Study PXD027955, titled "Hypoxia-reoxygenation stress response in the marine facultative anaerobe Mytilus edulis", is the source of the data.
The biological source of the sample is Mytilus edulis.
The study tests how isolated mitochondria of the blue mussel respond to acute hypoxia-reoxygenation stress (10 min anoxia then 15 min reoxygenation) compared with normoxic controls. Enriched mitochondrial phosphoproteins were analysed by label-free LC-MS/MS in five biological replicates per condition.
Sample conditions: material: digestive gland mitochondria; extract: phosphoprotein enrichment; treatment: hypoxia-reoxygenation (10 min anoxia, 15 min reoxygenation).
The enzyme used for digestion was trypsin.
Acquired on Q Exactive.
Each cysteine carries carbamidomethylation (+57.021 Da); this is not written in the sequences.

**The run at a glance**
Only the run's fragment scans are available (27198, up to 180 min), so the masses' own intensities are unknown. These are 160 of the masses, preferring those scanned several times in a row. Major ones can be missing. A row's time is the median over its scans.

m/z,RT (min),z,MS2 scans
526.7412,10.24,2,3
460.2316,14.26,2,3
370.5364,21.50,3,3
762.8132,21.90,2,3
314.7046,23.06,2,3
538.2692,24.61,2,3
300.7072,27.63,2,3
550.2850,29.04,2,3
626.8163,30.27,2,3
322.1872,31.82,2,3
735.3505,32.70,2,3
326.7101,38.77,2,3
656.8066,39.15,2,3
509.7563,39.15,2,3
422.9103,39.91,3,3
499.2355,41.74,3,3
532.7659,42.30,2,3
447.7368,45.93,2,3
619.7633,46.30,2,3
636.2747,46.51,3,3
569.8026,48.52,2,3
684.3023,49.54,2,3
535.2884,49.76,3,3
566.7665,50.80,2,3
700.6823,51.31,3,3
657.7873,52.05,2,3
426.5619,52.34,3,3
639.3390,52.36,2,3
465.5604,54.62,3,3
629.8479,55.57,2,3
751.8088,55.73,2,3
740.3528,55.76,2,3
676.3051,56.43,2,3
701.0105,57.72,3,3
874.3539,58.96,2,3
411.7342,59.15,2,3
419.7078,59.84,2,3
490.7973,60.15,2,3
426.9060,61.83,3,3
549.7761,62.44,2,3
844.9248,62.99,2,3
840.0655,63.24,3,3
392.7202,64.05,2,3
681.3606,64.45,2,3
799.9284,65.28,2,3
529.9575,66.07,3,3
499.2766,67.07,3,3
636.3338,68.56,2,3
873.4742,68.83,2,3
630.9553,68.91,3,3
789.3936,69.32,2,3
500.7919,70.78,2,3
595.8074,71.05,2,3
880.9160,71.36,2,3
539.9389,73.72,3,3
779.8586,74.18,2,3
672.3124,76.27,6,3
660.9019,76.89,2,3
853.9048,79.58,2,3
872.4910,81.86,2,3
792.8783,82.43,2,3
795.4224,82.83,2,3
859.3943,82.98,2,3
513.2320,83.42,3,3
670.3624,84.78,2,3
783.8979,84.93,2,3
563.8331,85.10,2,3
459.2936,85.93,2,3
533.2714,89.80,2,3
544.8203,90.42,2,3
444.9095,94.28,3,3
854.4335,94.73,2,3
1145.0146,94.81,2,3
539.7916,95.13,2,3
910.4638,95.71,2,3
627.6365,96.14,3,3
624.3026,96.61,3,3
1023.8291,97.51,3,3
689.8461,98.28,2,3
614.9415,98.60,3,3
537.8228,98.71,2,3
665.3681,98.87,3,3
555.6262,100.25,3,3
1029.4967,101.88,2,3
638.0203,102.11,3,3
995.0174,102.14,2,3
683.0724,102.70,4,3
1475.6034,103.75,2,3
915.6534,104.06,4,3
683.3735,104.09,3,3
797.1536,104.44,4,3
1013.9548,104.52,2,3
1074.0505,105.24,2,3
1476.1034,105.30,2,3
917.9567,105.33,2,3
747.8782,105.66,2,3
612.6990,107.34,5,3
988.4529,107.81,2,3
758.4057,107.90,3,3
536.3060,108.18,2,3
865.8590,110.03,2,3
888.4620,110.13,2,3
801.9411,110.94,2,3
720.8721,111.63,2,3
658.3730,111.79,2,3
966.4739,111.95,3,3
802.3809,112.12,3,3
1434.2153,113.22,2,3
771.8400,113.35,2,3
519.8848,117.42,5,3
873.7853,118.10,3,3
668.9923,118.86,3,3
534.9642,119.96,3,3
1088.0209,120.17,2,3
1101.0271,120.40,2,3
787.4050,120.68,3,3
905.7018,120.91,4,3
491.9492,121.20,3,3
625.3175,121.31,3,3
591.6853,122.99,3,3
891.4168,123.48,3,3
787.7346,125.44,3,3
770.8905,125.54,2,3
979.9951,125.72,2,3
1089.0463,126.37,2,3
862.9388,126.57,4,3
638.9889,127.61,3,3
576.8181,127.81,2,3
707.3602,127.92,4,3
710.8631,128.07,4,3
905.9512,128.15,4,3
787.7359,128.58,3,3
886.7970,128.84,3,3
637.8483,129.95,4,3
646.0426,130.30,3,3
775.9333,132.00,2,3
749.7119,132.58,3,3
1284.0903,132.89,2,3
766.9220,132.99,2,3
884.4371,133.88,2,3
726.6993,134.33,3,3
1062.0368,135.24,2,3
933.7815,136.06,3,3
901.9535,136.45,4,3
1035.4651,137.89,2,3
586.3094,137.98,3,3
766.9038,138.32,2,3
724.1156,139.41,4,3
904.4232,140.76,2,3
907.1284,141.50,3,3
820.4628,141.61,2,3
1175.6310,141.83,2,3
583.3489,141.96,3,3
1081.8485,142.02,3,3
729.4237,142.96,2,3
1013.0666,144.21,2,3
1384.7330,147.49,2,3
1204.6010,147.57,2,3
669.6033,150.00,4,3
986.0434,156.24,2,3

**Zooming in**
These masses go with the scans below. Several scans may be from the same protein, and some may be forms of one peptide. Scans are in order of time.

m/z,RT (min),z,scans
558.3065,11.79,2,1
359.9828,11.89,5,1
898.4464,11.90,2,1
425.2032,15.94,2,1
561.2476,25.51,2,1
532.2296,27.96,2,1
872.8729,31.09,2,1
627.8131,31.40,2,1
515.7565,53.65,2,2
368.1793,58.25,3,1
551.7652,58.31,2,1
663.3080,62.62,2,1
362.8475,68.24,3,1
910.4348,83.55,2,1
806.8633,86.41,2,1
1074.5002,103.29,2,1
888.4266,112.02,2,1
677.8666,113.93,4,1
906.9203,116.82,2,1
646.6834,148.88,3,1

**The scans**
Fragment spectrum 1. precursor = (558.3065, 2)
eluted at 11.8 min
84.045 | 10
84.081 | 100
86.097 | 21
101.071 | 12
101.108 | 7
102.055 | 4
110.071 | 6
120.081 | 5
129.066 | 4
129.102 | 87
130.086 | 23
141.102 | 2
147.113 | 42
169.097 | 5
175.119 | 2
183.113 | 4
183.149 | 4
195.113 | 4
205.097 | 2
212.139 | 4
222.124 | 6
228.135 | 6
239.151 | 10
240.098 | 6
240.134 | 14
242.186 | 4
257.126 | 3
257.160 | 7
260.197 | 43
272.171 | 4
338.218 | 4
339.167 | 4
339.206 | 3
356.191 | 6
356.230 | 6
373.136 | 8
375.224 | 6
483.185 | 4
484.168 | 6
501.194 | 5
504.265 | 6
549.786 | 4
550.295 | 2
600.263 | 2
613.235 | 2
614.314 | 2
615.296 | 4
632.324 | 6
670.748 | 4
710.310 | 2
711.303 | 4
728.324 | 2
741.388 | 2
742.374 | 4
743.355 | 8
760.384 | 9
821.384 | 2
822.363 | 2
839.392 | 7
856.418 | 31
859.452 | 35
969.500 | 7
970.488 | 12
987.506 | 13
Peak labels:
  147.113 y1 +K
  260.197 y2 +I
  375.224 y3 +D
  504.265 y4 +E
  632.324 y5 +Q
  760.384 y6 +Q
  859.452 y7 +V
  987.506 y8 +Q
  257.160 b2 +KQ
  356.230 b3 +V
  741.388 b6 +QQE
  856.418 b7 +D
  969.500 b8 +I
  129.102 y1-H2O
  130.086 y1-NH3
  242.186 y2-H2O
  614.314 y5-H2O
  615.296 y5-NH3
  742.374 y6-H2O
  743.355 y6-NH3
  970.488 y8-NH3
  239.151 b2-H2O
  240.134 b2-NH3
  338.218 b3-H2O
  339.206 b3-NH3
  839.392 b7-NH3
  101.108 a1
  228.135 int(QV)
  257.126 int(QQ)
  356.191 int(QVQ)
  373.136 int(QED)
  501.194 int(QQED)
  84.045 E-H2O immonium
  84.081 K-NH3 immonium
  86.097 L/I immonium
  101.071 Q immonium
  102.055 E immonium
Possible sequences: {"KQVQQEDIK": 0.99}
Protein: Uncharacterized protein (MEDL_59668, A0A8S3UNQ8)

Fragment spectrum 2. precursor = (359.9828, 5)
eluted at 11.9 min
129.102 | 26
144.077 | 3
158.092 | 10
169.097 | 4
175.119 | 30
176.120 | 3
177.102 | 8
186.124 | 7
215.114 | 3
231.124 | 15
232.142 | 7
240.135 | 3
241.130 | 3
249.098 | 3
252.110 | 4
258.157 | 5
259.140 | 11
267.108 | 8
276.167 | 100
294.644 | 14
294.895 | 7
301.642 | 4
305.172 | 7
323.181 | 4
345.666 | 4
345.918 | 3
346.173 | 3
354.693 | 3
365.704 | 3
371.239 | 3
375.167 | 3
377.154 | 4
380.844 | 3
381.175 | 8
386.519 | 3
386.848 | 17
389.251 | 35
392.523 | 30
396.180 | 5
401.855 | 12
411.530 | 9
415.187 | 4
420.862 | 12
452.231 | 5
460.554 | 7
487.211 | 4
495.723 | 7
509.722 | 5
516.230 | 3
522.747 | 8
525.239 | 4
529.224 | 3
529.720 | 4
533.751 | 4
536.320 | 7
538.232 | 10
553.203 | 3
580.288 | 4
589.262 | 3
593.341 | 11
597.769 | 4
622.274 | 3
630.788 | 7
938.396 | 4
Peak labels:
  175.119 y1 +R
  276.167 y2 +T
  389.251 y3 +I
  536.320 y4 +F
  593.341 y5 +G
  365.704 y6(2+) +H
  186.124 b2 +GK
  323.181 b3 +H
  452.231 b4 +E
  580.288 b5 +Q
  354.693 b6(2+) +K
  533.751 b9(2+) +EDN
  401.855 b10(3+) +H
  630.788 b11(2+) +G
  420.862 b11(3+)
  158.092 y1-NH3
  258.157 y2-H2O
  259.140 y2-NH3
  371.239 y3-H2O
  169.097 b2-NH3
  305.172 b3-H2O
  525.239 b9-NH3(2+)
  622.274 b11-NH3(2+)
  249.098 int(HE-H2O)
  252.110 int(NH)
  267.108 int(HE)
  487.211 int(KEDN)
Possible sequences: {"GKHEQKEDNHGFITR": 0.99}
Protein: CRYAB (MEDL_63267, A0A8S3VBZ7)

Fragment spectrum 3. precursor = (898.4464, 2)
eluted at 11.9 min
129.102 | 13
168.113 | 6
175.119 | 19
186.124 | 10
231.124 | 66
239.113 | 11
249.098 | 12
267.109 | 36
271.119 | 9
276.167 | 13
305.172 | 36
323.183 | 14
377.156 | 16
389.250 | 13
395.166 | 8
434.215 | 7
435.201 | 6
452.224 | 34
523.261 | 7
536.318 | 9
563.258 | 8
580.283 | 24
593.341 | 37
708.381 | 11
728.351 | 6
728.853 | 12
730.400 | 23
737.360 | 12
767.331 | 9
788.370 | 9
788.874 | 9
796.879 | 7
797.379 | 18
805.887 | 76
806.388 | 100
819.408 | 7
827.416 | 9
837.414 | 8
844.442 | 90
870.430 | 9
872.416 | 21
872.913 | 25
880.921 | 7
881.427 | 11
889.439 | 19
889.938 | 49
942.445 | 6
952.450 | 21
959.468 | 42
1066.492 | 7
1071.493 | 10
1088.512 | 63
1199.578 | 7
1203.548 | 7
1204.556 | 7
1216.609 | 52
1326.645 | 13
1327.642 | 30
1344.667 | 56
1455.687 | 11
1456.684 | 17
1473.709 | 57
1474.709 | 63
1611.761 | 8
The same neutral mass as scan 2, at another charge and at about the same time. The peaks in common include that scan's b3, b4, b5, y1, y2, y3, y4 and y5.
Peak labels:
  175.119 y1 +R
  276.167 y2 +T
  389.250 y3 +I
  536.318 y4 +F
  593.341 y5 +G
  730.400 y6 +H
  844.442 y7 +N
  959.468 y8 +D
  1088.512 y9 +E
  1216.609 y10 +K
  1344.667 y11 +Q
  1473.709 y12 +E
  737.360 y12(2+)
  805.887 y13(2+) +H
  186.124 b2 +GK
  323.183 b3 +H
  452.224 b4 +E
  580.283 b5 +Q
  708.381 b6 +K
  837.414 b7 +E
  952.450 b8 +D
  1066.492 b9 +N
  1203.548 b10 +H
  827.416 y7-NH3
  942.445 y8-NH3
  1071.493 y9-NH3
  1199.578 y10-NH3
  1326.645 y11-H2O
  1327.642 y11-NH3
  1455.687 y12-H2O
  1456.684 y12-NH3
  728.351 y12-H2O(2+)
  796.879 y13-H2O(2+)
  797.379 y13-NH3(2+)
  168.113 b2-H2O
  305.172 b3-H2O
  434.215 b4-H2O
  435.201 b4-NH3
  563.258 b5-NH3
  819.408 b7-H2O
  889.439 precursor-H2O(2+)
  889.938 precursor-NH3(2+)
  239.113 int(HE-CO)
  249.098 int(HE-H2O)
  267.109 int(HE)
  377.156 int(HEQ-H2O)
  395.166 int(HEQ)
  523.261 int(KHEQ)
  806.388 y13(2+) iso1
  1204.556 b10 iso1
  1474.709 y12 iso1
Possible sequences: {"GKHEQKEDNHGFITR": 0.99}
Protein: CRYAB (MEDL_63267, A0A8S3VBZ7)

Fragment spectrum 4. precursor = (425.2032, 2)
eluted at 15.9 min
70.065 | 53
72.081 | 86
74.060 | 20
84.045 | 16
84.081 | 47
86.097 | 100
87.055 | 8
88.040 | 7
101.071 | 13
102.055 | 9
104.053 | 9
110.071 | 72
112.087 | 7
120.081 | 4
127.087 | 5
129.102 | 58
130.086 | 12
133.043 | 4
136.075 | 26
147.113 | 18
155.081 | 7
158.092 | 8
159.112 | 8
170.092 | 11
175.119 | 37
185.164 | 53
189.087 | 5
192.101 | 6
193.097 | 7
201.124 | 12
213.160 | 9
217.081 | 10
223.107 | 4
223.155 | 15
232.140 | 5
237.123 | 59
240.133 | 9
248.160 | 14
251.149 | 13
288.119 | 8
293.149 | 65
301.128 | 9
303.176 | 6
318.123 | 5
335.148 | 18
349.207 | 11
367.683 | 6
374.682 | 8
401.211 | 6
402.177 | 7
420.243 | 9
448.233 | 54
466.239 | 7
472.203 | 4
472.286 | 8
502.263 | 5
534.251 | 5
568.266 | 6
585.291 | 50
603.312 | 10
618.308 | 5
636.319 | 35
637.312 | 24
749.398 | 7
Peak labels:
  175.119 y1 +R
  232.140 y2 +G
  303.176 y3 +A
  466.239 y4 +Y
  637.312 y6 +GN
  367.683 y7(2+) +P
  158.092 y1-NH3
  448.233 y4-H2O
  87.055 a2
  70.065 P immonium
  112.087 R-NH3 immonium
  136.075 Y immonium
Possible sequences: {"GGPGNYAGR at M+1": 0.90}
Protein: Soluble scavenger receptor cysteine-rich domain-containing protein SSC5D,Neurotrypsin (MEDL_49988, A0A8S3TVN9)

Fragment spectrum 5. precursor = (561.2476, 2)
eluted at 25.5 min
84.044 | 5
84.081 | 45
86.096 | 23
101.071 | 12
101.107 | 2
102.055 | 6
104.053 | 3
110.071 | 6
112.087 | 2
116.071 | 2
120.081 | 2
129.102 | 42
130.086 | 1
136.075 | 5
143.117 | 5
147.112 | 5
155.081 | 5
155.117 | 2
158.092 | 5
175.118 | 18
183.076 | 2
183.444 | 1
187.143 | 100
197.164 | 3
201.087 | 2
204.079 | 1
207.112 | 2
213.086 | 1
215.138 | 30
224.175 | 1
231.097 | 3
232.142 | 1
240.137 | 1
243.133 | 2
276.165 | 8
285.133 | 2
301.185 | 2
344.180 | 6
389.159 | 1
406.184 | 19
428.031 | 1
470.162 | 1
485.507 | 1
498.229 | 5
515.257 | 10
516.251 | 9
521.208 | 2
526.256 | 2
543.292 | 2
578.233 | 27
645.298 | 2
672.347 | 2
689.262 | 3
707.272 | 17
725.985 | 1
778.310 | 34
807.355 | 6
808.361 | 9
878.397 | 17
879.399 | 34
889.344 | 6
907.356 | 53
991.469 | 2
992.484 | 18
Peak labels:
  175.118 y1 +R
  406.184 y3 +CA
  521.208 y4 +D
  578.233 y5 +G
  707.272 y6 +E
  778.310 y7 +A
  907.356 y8 +E
  215.138 b2 +TL
  344.180 b3 +E
  158.092 y1-NH3
  389.159 y3-NH3
  689.262 y6-H2O
  889.344 y8-H2O
  187.143 a2
  183.076 int(EA-H2O)
  201.087 int(EA)
  243.133 int(LE)
  84.044 E-H2O immonium
  86.096 L/I immonium
  102.055 E immonium
  112.087 R-NH3 immonium
Possible sequences: {"TLEAEGDCAR": 0.99}
Protein: Uncharacterized protein (MEDL_59318, A0A8S3UM90)

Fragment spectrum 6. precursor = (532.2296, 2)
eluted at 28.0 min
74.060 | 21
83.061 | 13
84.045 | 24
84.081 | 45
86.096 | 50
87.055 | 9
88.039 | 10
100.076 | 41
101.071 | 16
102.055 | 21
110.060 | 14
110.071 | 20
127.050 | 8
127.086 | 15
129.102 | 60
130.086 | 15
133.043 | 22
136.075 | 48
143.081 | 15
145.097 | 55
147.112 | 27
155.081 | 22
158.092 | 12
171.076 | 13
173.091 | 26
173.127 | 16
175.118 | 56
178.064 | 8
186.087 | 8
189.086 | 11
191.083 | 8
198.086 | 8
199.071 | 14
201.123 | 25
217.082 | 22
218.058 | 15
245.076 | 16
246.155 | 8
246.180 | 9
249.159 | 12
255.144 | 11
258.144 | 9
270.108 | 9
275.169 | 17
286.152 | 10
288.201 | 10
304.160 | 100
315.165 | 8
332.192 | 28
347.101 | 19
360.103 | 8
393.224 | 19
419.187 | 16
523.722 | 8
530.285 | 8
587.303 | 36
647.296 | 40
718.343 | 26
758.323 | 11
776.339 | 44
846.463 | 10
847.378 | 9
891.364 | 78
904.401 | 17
Peak labels:
  175.118 y1 +R
  304.160 y2 +E
  419.187 y3 +D
  647.296 y5 +DL
  776.339 y6 +E
  891.364 y7 +D
  173.091 b2 +AT
  158.092 y1-NH3
  286.152 y2-H2O
  758.323 y6-H2O
  155.081 b2-H2O
  270.108 b3-H2O
  145.097 a2
  360.103 int(DED)
  74.060 T immonium
  84.045 E-H2O immonium
  86.096 L/I immonium
  88.039 D immonium
  102.055 E immonium
Possible sequences: {"ATDEDLDER": 0.99}
Protein: Uncharacterized protein (MEDL_59318, A0A8S3UM90)

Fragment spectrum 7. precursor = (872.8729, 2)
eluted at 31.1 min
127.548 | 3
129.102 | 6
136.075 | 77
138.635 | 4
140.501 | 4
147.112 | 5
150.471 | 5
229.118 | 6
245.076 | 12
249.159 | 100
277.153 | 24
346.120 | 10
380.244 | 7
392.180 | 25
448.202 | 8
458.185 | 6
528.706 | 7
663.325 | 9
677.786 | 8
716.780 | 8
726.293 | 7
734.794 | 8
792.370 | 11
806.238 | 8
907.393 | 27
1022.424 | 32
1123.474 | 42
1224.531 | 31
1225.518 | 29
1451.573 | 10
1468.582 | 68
Peak labels:
  147.112 y1 +K
  448.202 y4 +EGD
  663.325 y6 +SK
  792.370 y7 +E
  907.393 y8 +D
  1022.424 y9 +D
  1123.474 y10 +T
  1224.531 y11 +T
  1468.582 y13 +DE
  734.794 y13(2+)
  277.153 b2 +YI
  392.180 b3 +D
  129.102 y1-H2O
  1451.573 y13-NH3
  249.159 a2
  229.118 int(ID)
  245.076 int(DE)
  346.120 int(DET)
  136.075 Y immonium
Possible sequences: {"YIDETTDDESKEGDK": 0.99}
Protein: Uncharacterized protein (MEDL_59668, A0A8S3UNQ8)

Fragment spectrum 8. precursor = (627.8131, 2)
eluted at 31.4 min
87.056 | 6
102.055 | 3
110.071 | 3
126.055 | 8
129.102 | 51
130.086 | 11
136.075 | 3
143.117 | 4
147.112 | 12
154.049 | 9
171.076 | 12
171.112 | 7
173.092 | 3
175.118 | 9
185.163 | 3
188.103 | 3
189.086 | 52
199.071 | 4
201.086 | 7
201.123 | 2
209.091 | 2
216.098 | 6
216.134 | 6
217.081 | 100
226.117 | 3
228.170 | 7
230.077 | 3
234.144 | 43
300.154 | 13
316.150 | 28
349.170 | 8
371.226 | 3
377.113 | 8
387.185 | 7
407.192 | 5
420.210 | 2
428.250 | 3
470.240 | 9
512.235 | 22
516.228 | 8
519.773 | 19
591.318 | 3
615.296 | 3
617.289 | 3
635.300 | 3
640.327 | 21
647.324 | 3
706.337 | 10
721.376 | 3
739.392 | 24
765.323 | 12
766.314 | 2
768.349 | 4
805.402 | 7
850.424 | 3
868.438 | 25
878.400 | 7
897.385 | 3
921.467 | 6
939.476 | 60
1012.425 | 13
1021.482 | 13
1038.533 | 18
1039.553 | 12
Peak labels:
  147.112 y1 +K
  234.144 y2 +S
  349.170 y3 +D
  512.235 y4 +Y
  640.327 y5 +K
  739.392 y6 +V
  868.438 y7 +E
  939.476 y8 +A
  470.240 y8(2+)
  1038.533 y9 +V
  519.773 y9(2+)
  217.081 b2 +SE
  316.150 b3 +V
  387.185 b4 +A
  516.228 b5 +E
  615.296 b6 +V
  1021.482 b9 +KYD
  129.102 y1-H2O
  130.086 y1-NH3
  216.134 y2-H2O
  850.424 y7-H2O
  921.467 y8-H2O
  199.071 b2-H2O
  189.086 a2
  143.117 int(VA-CO)
  171.112 int(VA)
  173.092 int(AE-CO)
  201.086 int(AE)
  228.170 int(VK)
  300.154 int(EVA)
  407.192 int(KYD)
  428.250 int(AEVK)
  102.055 E immonium
  136.075 Y immonium
Possible sequences: {"SEVAEVKYDSK": 0.99}
Protein: CRYAB (MEDL_63267, A0A8S3VBZ7)
Further peaks fit a co-eluting peptide: DNM(ox)ITEDSDAK [z=2] - b2 230.077, b3 377.113, y4 420.210, y7 765.323, y8 878.400

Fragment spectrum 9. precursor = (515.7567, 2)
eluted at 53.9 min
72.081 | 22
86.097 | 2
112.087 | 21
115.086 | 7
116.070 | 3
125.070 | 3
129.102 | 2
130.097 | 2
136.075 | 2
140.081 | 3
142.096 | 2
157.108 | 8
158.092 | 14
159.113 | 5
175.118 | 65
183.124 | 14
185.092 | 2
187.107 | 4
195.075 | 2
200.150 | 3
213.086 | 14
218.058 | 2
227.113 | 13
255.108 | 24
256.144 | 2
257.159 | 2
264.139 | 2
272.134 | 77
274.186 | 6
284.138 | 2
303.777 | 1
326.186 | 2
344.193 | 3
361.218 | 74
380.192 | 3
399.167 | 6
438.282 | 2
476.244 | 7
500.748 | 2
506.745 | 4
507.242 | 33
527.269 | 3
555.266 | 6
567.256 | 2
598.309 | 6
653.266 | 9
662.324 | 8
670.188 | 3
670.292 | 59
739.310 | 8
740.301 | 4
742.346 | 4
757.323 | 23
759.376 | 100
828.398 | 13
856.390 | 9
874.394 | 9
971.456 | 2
Peak labels:
  175.118 y1 +R
  274.186 y2 +V
  361.218 y3 +S
  476.244 y4 +D
  662.324 y5 +W
  759.376 y6 +P
  380.192 y6(2+)
  874.394 y7 +D
  272.134 b2 +RD
  555.266 b4 +PW
  670.292 b5 +D
  757.323 b6 +S
  856.390 b7 +V
  157.108 y1-H2O
  158.092 y1-NH3
  257.159 y2-NH3
  344.193 y3-NH3
  742.346 y6-NH3
  255.108 b2-NH3
  653.266 b5-NH3
  739.310 b6-H2O
  740.301 b6-NH3
  527.269 a4
  828.398 a7
  506.745 precursor-H2O(2+)
  507.242 precursor-NH3(2+)
  159.113 int(SV-CO)
  185.092 int(DP-CO)
  187.107 int(SV)
  213.086 int(DP)
  256.144 int(PW-CO)
  284.138 int(PW)
  399.167 int(DPW)
  72.081 V immonium
  112.087 R-NH3 immonium
Possible sequences: {"RDPWDSVR": 0.99}
Protein: CRYAB (MEDL_63267, A0A8S3VBZ7)

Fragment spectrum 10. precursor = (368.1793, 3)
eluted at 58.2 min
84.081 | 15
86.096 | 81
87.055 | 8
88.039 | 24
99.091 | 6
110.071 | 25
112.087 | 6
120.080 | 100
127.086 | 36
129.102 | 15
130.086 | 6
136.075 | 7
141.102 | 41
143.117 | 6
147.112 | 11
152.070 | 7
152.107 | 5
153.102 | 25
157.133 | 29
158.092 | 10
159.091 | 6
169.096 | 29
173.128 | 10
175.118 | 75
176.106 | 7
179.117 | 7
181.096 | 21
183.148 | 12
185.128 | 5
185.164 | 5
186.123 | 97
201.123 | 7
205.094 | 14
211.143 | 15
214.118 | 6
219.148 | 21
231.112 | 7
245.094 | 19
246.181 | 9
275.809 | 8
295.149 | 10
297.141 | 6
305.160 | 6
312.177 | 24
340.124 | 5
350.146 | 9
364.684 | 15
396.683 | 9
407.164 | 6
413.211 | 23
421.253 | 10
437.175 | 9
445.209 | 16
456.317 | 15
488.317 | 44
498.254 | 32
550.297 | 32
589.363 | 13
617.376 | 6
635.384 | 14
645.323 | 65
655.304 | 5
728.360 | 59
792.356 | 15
Peak labels:
  175.118 y1 +R
  312.177 y2 +H
  498.254 y3 +W
  645.323 y4 +F
  792.356 y5 +M(ox)
  396.683 y5(2+)
  445.209 y6(2+) +P
  297.141 y6(3+)
  214.118 b2 +NV
  158.092 y1-NH3
  295.149 y2-NH3
  728.360 y5-CH4SO
  364.684 y5-CH4SO(2+)
  413.211 y6-CH4SO(2+)
  87.055 a1
  186.123 a2
  110.071 H immonium
  112.087 R-NH3 immonium
  120.080 F immonium
  159.091 W immonium
Possible sequences: {"NVPM(ox)FWHR": 0.99}
Protein: CRYAB (MEDL_63267, A0A8S3VBZ7)

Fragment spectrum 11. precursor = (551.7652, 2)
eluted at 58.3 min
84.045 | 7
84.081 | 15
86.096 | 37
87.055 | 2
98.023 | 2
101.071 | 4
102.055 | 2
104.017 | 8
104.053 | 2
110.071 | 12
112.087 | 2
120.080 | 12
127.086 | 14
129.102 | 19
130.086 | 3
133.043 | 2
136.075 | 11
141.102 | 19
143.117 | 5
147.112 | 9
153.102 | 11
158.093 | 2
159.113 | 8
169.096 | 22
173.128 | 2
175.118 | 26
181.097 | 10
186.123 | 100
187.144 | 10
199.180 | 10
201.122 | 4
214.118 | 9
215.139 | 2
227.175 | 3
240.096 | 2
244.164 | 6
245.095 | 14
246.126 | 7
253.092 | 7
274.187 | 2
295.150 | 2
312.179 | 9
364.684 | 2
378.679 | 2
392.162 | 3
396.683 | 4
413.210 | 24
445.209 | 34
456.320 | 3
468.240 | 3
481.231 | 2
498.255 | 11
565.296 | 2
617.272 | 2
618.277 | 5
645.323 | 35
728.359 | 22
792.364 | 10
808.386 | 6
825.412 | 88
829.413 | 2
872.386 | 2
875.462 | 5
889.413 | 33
Same neutral mass as scan 10, in a different charge state and at about the same time. Shared peaks include that scan's b2, y1, y2, y3, y4, y5, y5(2+) and y6(2+).
Peak labels:
  175.118 y1 +R
  312.179 y2 +H
  498.255 y3 +W
  645.323 y4 +F
  792.364 y5 +M(ox)
  396.683 y5(2+)
  889.413 y6 +P
  445.209 y6(2+)
  214.118 b2 +NV
  158.093 y1-NH3
  295.150 y2-NH3
  481.231 y3-NH3
  728.359 y5-CH4SO
  364.684 y5-CH4SO(2+)
  825.412 y6-CH4SO
  872.386 y6-NH3
  413.210 y6-CH4SO(2+)
  87.055 a1
  186.123 a2
  245.095 int(PM(ox))
  392.162 int(PM(ox)F)
  104.053 M immonium
  110.071 H immonium
  112.087 R-NH3 immonium
  120.080 F immonium
Possible sequences: {"NVPM(ox)FWHR": 0.99}
Protein: CRYAB (MEDL_63267, A0A8S3VBZ7)

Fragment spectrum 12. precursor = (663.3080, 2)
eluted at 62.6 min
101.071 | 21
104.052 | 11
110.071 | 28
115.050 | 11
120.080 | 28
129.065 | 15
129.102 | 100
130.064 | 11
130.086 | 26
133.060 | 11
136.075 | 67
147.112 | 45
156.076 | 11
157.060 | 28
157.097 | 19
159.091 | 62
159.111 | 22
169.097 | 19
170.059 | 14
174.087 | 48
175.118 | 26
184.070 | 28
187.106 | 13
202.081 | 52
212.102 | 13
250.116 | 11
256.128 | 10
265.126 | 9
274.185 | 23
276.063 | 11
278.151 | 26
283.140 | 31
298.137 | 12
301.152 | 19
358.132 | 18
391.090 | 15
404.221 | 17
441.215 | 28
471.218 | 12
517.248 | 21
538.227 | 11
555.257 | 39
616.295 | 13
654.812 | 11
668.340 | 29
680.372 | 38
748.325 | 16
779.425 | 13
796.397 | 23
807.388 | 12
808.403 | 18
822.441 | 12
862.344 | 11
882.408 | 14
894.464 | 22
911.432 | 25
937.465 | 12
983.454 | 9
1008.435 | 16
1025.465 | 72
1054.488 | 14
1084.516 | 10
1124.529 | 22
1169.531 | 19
Peak labels:
  147.112 y1 +K
  278.151 y2 +M
  441.215 y3 +Y
  555.257 y4 +N
  668.340 y5 +L
  796.397 y6 +Q
  911.432 y7 +D
  1025.465 y8 +N
  1124.529 y9 +V
  202.081 b2 +NS
  301.152 b3 +V
  129.102 y1-H2O
  130.086 y1-NH3
  538.227 y4-NH3
  1008.435 y8-NH3
  184.070 b2-H2O
  283.140 b3-H2O
  174.087 a2
  159.111 int(SV-CO)
  169.097 int(SV-H2O)
  187.106 int(SV)
  358.132 int(NDQ)
  471.218 int(NDQL)
  101.071 Q immonium
  104.052 M immonium
  136.075 Y immonium
Possible sequences: {"NSVNDQLNYMK": 0.99}
Protein: Asl1-like glycosyl hydrolase catalytic domain-containing protein (MEDL_15371, A0A8S3QYJ2)

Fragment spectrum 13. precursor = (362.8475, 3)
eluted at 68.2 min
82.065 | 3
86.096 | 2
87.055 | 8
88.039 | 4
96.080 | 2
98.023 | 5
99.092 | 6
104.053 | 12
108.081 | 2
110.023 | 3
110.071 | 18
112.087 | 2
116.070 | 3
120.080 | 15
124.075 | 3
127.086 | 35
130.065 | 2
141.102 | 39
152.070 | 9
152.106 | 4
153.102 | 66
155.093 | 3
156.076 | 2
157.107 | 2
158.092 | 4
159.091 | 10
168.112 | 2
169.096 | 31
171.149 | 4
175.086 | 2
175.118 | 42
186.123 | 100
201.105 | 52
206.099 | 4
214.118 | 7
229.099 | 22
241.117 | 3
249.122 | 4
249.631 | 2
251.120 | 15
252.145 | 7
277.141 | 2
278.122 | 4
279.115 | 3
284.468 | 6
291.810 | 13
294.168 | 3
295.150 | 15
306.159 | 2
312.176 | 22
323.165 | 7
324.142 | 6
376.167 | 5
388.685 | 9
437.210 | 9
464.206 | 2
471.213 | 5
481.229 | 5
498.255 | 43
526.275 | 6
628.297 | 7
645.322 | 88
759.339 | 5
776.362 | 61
Against scan 11, this peptide measures about 16.00 Da lighter. The peaks in common include that scan's b2, y1, y2, y3 and y4. Shifted by that mass, divided by the ion's charge: that scan's y5 to 776.362, y5(2+) to 388.685, y6(2+) to 437.210.
Peak labels:
  175.118 y1 +R
  312.176 y2 +H
  498.255 y3 +W
  249.631 y3(2+)
  645.322 y4 +F
  323.165 y4(2+)
  776.362 y5 +M
  388.685 y5(2+)
  437.210 y6(2+) +P
  291.810 y6(3+)
  214.118 b2 +NV
  157.107 y1-H2O
  158.092 y1-NH3
  294.168 y2-H2O
  295.150 y2-NH3
  481.229 y3-NH3
  241.117 y3-NH3(2+)
  628.297 y4-NH3
  759.339 y5-NH3
  87.055 a1
  186.123 a2
  201.105 int(PM-CO)
  229.099 int(PM)
  251.120 int(MF-CO)
  279.115 int(MF)
  324.142 int(WH)
  376.167 int(PMF)
  471.213 int(FWH)
  104.053 M immonium
  110.071 H immonium
  112.087 R-NH3 immonium
  120.080 F immonium
  159.091 W immonium
Possible sequences: {"NVPMFWHR": 0.99}
Protein: CRYAB (MEDL_63267, A0A8S3VBZ7)

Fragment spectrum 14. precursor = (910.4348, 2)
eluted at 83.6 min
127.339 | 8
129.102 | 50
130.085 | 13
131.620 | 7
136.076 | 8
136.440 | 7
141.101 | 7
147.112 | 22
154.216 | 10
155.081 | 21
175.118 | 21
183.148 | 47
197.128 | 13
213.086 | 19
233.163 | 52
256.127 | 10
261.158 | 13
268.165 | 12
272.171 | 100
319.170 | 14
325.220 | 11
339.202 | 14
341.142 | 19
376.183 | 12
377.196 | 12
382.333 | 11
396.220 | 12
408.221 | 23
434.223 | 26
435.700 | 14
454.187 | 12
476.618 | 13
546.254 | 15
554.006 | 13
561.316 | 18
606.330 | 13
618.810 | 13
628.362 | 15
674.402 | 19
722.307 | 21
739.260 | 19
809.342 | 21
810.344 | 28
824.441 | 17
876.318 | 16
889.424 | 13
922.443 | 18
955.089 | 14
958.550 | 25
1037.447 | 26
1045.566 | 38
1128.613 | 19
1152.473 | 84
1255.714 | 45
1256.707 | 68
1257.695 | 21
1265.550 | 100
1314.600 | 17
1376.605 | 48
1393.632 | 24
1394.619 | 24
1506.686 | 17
Peak labels:
  147.112 y1 +K
  377.196 y3 +TE
  434.223 y4 +G
  722.307 y6 +CQ
  809.342 y7 +S
  922.443 y8 +L
  1037.447 y9 +D
  1152.473 y10 +D
  1265.550 y11 +L
  1393.632 y12 +Q
  1506.686 y13 +I
  129.102 y1-H2O
  130.085 y1-NH3
  1376.605 y12-NH3
  408.221 b5-H2O
  256.127 int(TGP)
  268.165 int(GPI)
  339.202 int(PIQ)
  396.220 int(GPIQ)
  810.344 y7 iso1
Possible sequences: {"GTGPIQLDDLSCQGTEK at M+1": 0.99}
Protein: Soluble scavenger receptor cysteine-rich domain-containing protein SSC5D,Neurotrypsin (MEDL_49988, A0A8S3TVN9)

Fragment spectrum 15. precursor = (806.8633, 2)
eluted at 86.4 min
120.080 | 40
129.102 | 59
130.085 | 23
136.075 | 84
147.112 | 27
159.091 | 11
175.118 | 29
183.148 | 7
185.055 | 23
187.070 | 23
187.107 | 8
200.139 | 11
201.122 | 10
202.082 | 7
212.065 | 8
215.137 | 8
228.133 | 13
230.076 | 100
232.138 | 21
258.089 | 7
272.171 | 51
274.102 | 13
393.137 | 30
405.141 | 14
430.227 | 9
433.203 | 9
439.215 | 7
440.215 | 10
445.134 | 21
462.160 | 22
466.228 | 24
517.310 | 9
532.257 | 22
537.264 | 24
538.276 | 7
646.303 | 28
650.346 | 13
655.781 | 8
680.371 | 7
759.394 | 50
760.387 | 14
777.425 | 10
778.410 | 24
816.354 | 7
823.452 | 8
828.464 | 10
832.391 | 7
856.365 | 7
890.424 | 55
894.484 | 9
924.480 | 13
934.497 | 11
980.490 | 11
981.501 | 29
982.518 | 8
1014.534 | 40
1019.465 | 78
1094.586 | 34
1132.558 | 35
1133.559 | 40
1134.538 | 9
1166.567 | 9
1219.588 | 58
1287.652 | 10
Peak labels:
  175.118 y1 +R
  232.138 y2 +G
  532.257 y4 +YH
  646.303 y5 +N
  759.394 y6 +L
  890.424 y7 +M
  1019.465 y8 +E
  1132.558 y9 +L
  1219.588 y10 +S
  230.076 b2 +DN
  393.137 b3 +Y
  212.065 b2-H2O
  462.160 b4-H2O
  202.082 a2
  200.139 int(LN-CO)
  201.122 int(SL)
  228.133 int(LN)
  136.075 Y immonium
  1133.559 y9 iso1
Possible sequences: {"DNYSLEMLNYHGR at M+1": 0.99}
Protein: FAD synthase (MEDL_30090, A0A8S3SHF8)

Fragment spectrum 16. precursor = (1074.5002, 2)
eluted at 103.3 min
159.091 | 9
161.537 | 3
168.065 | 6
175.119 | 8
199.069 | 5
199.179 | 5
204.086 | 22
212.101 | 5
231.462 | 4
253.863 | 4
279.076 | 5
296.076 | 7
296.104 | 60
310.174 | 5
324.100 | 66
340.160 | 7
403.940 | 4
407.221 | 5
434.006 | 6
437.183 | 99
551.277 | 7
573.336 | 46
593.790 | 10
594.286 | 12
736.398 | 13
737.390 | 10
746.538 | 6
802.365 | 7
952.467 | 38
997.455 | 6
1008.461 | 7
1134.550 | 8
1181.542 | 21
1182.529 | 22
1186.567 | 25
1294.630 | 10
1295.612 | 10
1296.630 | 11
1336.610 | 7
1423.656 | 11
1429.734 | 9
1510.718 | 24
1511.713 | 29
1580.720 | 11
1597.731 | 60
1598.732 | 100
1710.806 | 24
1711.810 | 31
Peak labels:
  175.119 y1 +R
  573.336 y5
  736.398 y6 +Y
  952.467 y8 +SE
  1181.542 y10 +ND
  1294.630 y11 +L
  1423.656 y12 +E
  1510.718 y13 +S
  1597.731 y14 +S
  1710.806 y15 +I
  324.100 b2 +CY
  437.183 b3 +L
  1580.720 y14-NH3
  296.104 a2
  1511.713 y13 iso1
  1598.732 y14 iso1
  1711.810 y15 iso1
Possible sequences: {"CYLISSELNDSEYPTSLR at M+1": 0.99}
Protein: Uncharacterized protein (MEDL_13645, A0A8S3QV53)

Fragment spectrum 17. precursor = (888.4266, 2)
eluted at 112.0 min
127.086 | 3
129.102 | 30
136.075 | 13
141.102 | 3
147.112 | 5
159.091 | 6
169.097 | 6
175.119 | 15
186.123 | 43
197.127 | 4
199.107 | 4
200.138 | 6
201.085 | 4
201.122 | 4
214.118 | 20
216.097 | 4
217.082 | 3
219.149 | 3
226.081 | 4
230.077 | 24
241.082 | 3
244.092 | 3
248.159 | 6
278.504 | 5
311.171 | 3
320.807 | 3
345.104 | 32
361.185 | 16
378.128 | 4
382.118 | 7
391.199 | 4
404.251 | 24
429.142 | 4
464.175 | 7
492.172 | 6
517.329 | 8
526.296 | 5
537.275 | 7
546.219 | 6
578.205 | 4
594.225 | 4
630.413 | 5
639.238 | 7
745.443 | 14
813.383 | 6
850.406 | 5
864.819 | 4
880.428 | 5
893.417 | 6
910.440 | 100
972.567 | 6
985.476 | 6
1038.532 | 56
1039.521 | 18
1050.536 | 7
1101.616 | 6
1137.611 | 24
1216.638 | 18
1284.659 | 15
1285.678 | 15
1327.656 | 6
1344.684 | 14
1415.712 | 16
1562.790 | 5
Peak labels:
  175.119 y1 +R
  537.275 y4 +SQF
  813.383 y6 +FE
  910.440 y7 +P
  1038.532 y8 +K
  1137.611 y9 +V
  1284.659 y10 +F
  230.077 b2 +ND
  345.104 b3 +N(deam)
  492.172 b4 +F
  639.238 b5 +F
  893.417 y7-NH3
  464.175 a4
  216.097 int(SQ)
  217.082 int(ES)
  378.128 int(DN(deam)F)
Possible sequences: {"NDN(deam)FFVKPFESQFR": 0.90, "N(deam)DNFFVKPFESQFR": 0.10}
Protein: CRYAB (MEDL_63267, A0A8S3VBZ7)

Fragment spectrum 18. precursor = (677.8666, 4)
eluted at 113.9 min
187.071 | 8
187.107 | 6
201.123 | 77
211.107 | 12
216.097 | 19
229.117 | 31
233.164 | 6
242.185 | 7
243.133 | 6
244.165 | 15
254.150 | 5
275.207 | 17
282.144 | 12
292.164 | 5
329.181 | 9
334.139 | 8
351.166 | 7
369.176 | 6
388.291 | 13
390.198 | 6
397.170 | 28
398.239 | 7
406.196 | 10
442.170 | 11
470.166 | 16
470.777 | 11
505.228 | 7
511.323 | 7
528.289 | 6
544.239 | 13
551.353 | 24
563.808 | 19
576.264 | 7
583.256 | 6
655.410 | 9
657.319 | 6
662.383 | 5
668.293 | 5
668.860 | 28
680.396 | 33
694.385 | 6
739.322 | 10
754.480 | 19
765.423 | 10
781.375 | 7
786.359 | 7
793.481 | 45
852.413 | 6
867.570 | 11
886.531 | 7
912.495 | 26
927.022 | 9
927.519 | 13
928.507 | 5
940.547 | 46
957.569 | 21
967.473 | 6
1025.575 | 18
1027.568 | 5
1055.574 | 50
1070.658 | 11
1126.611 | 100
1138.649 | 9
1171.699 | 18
Peak labels:
  886.531 y7
  957.569 y8 +A
  1070.658 y9 +I
  1171.699 y10 +T
  927.022 y16(2+)
  229.117 b2 +LD
  242.185 y2-H2O
  940.547 y8-NH3
  470.777 y8-NH3(2+)
  211.107 b2-H2O
  544.239 b5-H2O
  201.123 a2
  334.139 int(VSM(ox))
  927.519 y16(2+) iso1
Possible sequences: {"LDVSM(ox)YKPEELNVTIAEDRLIIK at M+3": 0.80, "LDVSM(ox)YKPEELN(deam)VTIAEDRLIIK at M+2": 0.10}
Protein: CRYAB (MEDL_63267, A0A8S3VBZ7)

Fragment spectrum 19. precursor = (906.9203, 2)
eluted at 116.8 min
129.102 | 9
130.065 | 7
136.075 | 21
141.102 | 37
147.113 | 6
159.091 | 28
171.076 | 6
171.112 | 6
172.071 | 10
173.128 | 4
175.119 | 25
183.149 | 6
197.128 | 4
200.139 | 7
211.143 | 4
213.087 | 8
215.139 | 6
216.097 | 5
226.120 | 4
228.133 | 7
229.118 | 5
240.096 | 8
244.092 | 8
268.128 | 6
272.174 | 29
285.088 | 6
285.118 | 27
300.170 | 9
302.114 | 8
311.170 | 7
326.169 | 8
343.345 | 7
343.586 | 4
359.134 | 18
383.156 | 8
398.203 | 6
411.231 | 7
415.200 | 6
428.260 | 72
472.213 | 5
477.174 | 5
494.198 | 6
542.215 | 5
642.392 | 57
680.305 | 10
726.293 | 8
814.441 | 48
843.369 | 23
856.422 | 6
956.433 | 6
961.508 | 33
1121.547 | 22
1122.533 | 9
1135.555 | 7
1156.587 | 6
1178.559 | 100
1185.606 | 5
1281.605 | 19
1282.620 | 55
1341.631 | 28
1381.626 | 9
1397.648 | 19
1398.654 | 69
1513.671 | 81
Peak labels:
  175.119 y1 +R
  428.260 y4 +PGV
  642.392 y6 +TL
  814.441 y8 +GD
  961.508 y9 +F
  1121.547 y10 +C
  1178.559 y11 +G
  1341.631 y12 +Y
  1398.654 y13 +G
  1513.671 y14 +D
  300.170 b2 +IW
  415.200 b3 +D
  472.213 b4 +G
  411.231 y4-NH3
  1381.626 y13-NH3
  272.174 a2
  183.149 int(LP-CO)
  197.128 int(TL-H2O)
  211.143 int(LP)
  215.139 int(TL)
  302.114 int(WD)
  359.134 int(WDG)
  136.075 Y immonium
  159.091 W immonium
Possible sequences: {"IWDGYGCFGDTLPGVR": 0.99}
Protein: Uncharacterized protein (MEDL_59318, A0A8S3UM90)

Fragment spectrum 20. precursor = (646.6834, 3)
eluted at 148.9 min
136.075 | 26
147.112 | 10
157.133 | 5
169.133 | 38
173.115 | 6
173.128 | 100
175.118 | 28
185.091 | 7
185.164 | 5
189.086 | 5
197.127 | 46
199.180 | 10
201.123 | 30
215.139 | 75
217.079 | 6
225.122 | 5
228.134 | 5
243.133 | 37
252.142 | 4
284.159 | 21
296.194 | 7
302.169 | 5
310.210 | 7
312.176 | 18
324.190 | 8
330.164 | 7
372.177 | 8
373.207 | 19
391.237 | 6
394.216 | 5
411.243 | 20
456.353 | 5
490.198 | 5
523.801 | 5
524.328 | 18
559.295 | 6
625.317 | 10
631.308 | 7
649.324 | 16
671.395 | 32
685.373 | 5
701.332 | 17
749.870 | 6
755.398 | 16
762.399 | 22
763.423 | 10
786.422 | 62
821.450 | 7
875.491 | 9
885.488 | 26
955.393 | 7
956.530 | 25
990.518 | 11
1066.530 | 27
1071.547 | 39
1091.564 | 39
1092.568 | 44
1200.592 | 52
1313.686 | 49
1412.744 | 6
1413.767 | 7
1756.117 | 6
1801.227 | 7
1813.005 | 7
Peak labels:
  175.118 y1 +R
  312.176 y2 +H
  411.243 y3 +V
  524.328 y4 +L
  671.395 y5 +F
  786.422 y6 +D
  885.488 y7 +V
  956.530 y8 +A
  1071.547 y9 +D
  1200.592 y10 +E
  1313.686 y11 +L
  1412.744 y12 +V
  755.398 y13(2+) +P
  243.133 b2 +EL
  394.216 y3-NH3
  225.122 b2-H2O
  324.190 b3-H2O
  215.139 a2
  169.133 int(PV-CO)
  185.091 int(SP)
  197.127 int(PV)
  284.159 int(VSP)
  310.210 int(PVL)
  625.317 int(PVLEDA)
Possible sequences: {"ELVSPVLEDAVDFLVHR": 0.99}
Protein: Uncharacterized protein (MEDL_37276, A0A8S3T0A8)

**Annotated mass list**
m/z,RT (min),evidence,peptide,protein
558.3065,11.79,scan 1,KQVQQEDIK,Uncharacterized protein (A0A8S3UNQ8)
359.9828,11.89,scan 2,GKHEQKEDNHGFITR,CRYAB (A0A8S3VBZ7)
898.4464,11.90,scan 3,GKHEQKEDNHGFITR,CRYAB (A0A8S3VBZ7)
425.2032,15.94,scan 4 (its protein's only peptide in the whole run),GGPGNYAGR at M+1,"Soluble scavenger receptor cysteine-rich domain-containing protein SSC5D,Neurotrypsin (A0A8S3TVN9) (rests on one peptide)"
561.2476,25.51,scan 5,TLEAEGDCAR,Uncharacterized protein (A0A8S3UM90)
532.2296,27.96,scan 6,ATDEDLDER,Uncharacterized protein (A0A8S3UM90)
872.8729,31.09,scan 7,YIDETTDDESKEGDK,Uncharacterized protein (A0A8S3UNQ8)
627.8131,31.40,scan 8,SEVAEVKYDSK,CRYAB (A0A8S3VBZ7)
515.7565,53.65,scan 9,RDPWDSVR,CRYAB (A0A8S3VBZ7)
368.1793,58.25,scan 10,NVPM(ox)FWHR,CRYAB (A0A8S3VBZ7)
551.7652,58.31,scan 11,NVPM(ox)FWHR,CRYAB (A0A8S3VBZ7)
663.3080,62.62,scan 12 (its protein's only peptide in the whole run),NSVNDQLNYMK,Asl1-like glycosyl hydrolase catalytic domain-containing protein (A0A8S3QYJ2) (rests on one peptide)
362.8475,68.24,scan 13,NVPMFWHR,CRYAB (A0A8S3VBZ7)
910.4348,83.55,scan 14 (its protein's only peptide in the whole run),GTGPIQLDDLSCQGTEK at M+1,"Soluble scavenger receptor cysteine-rich domain-containing protein SSC5D,Neurotrypsin (A0A8S3TVN9) (rests on one peptide)"
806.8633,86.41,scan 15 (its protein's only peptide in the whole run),DNYSLEMLNYHGR at M+1,FAD synthase (A0A8S3SHF8) (rests on one peptide)
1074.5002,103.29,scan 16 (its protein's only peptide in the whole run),CYLISSELNDSEYPTSLR at M+1,Uncharacterized protein (A0A8S3QV53) (rests on one peptide)
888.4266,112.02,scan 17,NDN(deam)FFVKPFESQFR (site uncertain),CRYAB (A0A8S3VBZ7)
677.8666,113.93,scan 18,LDVSM(ox)YKPEELNVTIAEDRLIIK at M+3 (uncertain),CRYAB (A0A8S3VBZ7)
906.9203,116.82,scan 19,IWDGYGCFGDTLPGVR,Uncharacterized protein (A0A8S3UM90)
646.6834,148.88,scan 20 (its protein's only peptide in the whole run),ELVSPVLEDAVDFLVHR,Uncharacterized protein (A0A8S3T0A8) (rests on one peptide)

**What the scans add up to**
- Scans 1 and 7: 2 peptides of Uncharacterized protein (MEDL_59668, A0A8S3UNQ8). These scans cover residues 203-226 of its 289 residues.
- Scans 2, 3, 8, 9, 10, 11, 13, 17 and 18: 6 peptides of CRYAB (MEDL_63267, A0A8S3VBZ7). These scans cover residues 26-55, 87-97 and 103-140 of its 208 residues.
- Scans 4 and 14: 2 peptides of Soluble scavenger receptor cysteine-rich domain-containing protein SSC5D,Neurotrypsin (MEDL_49988, A0A8S3TVN9). These scans cover residues 629-637 and 684-700 of its 739 residues.
- Scans 5, 6 and 19: 3 peptides of Uncharacterized protein (MEDL_59318, A0A8S3UM90). These scans cover residues 73-82, 113-128 and 311-319 of its 491 residues.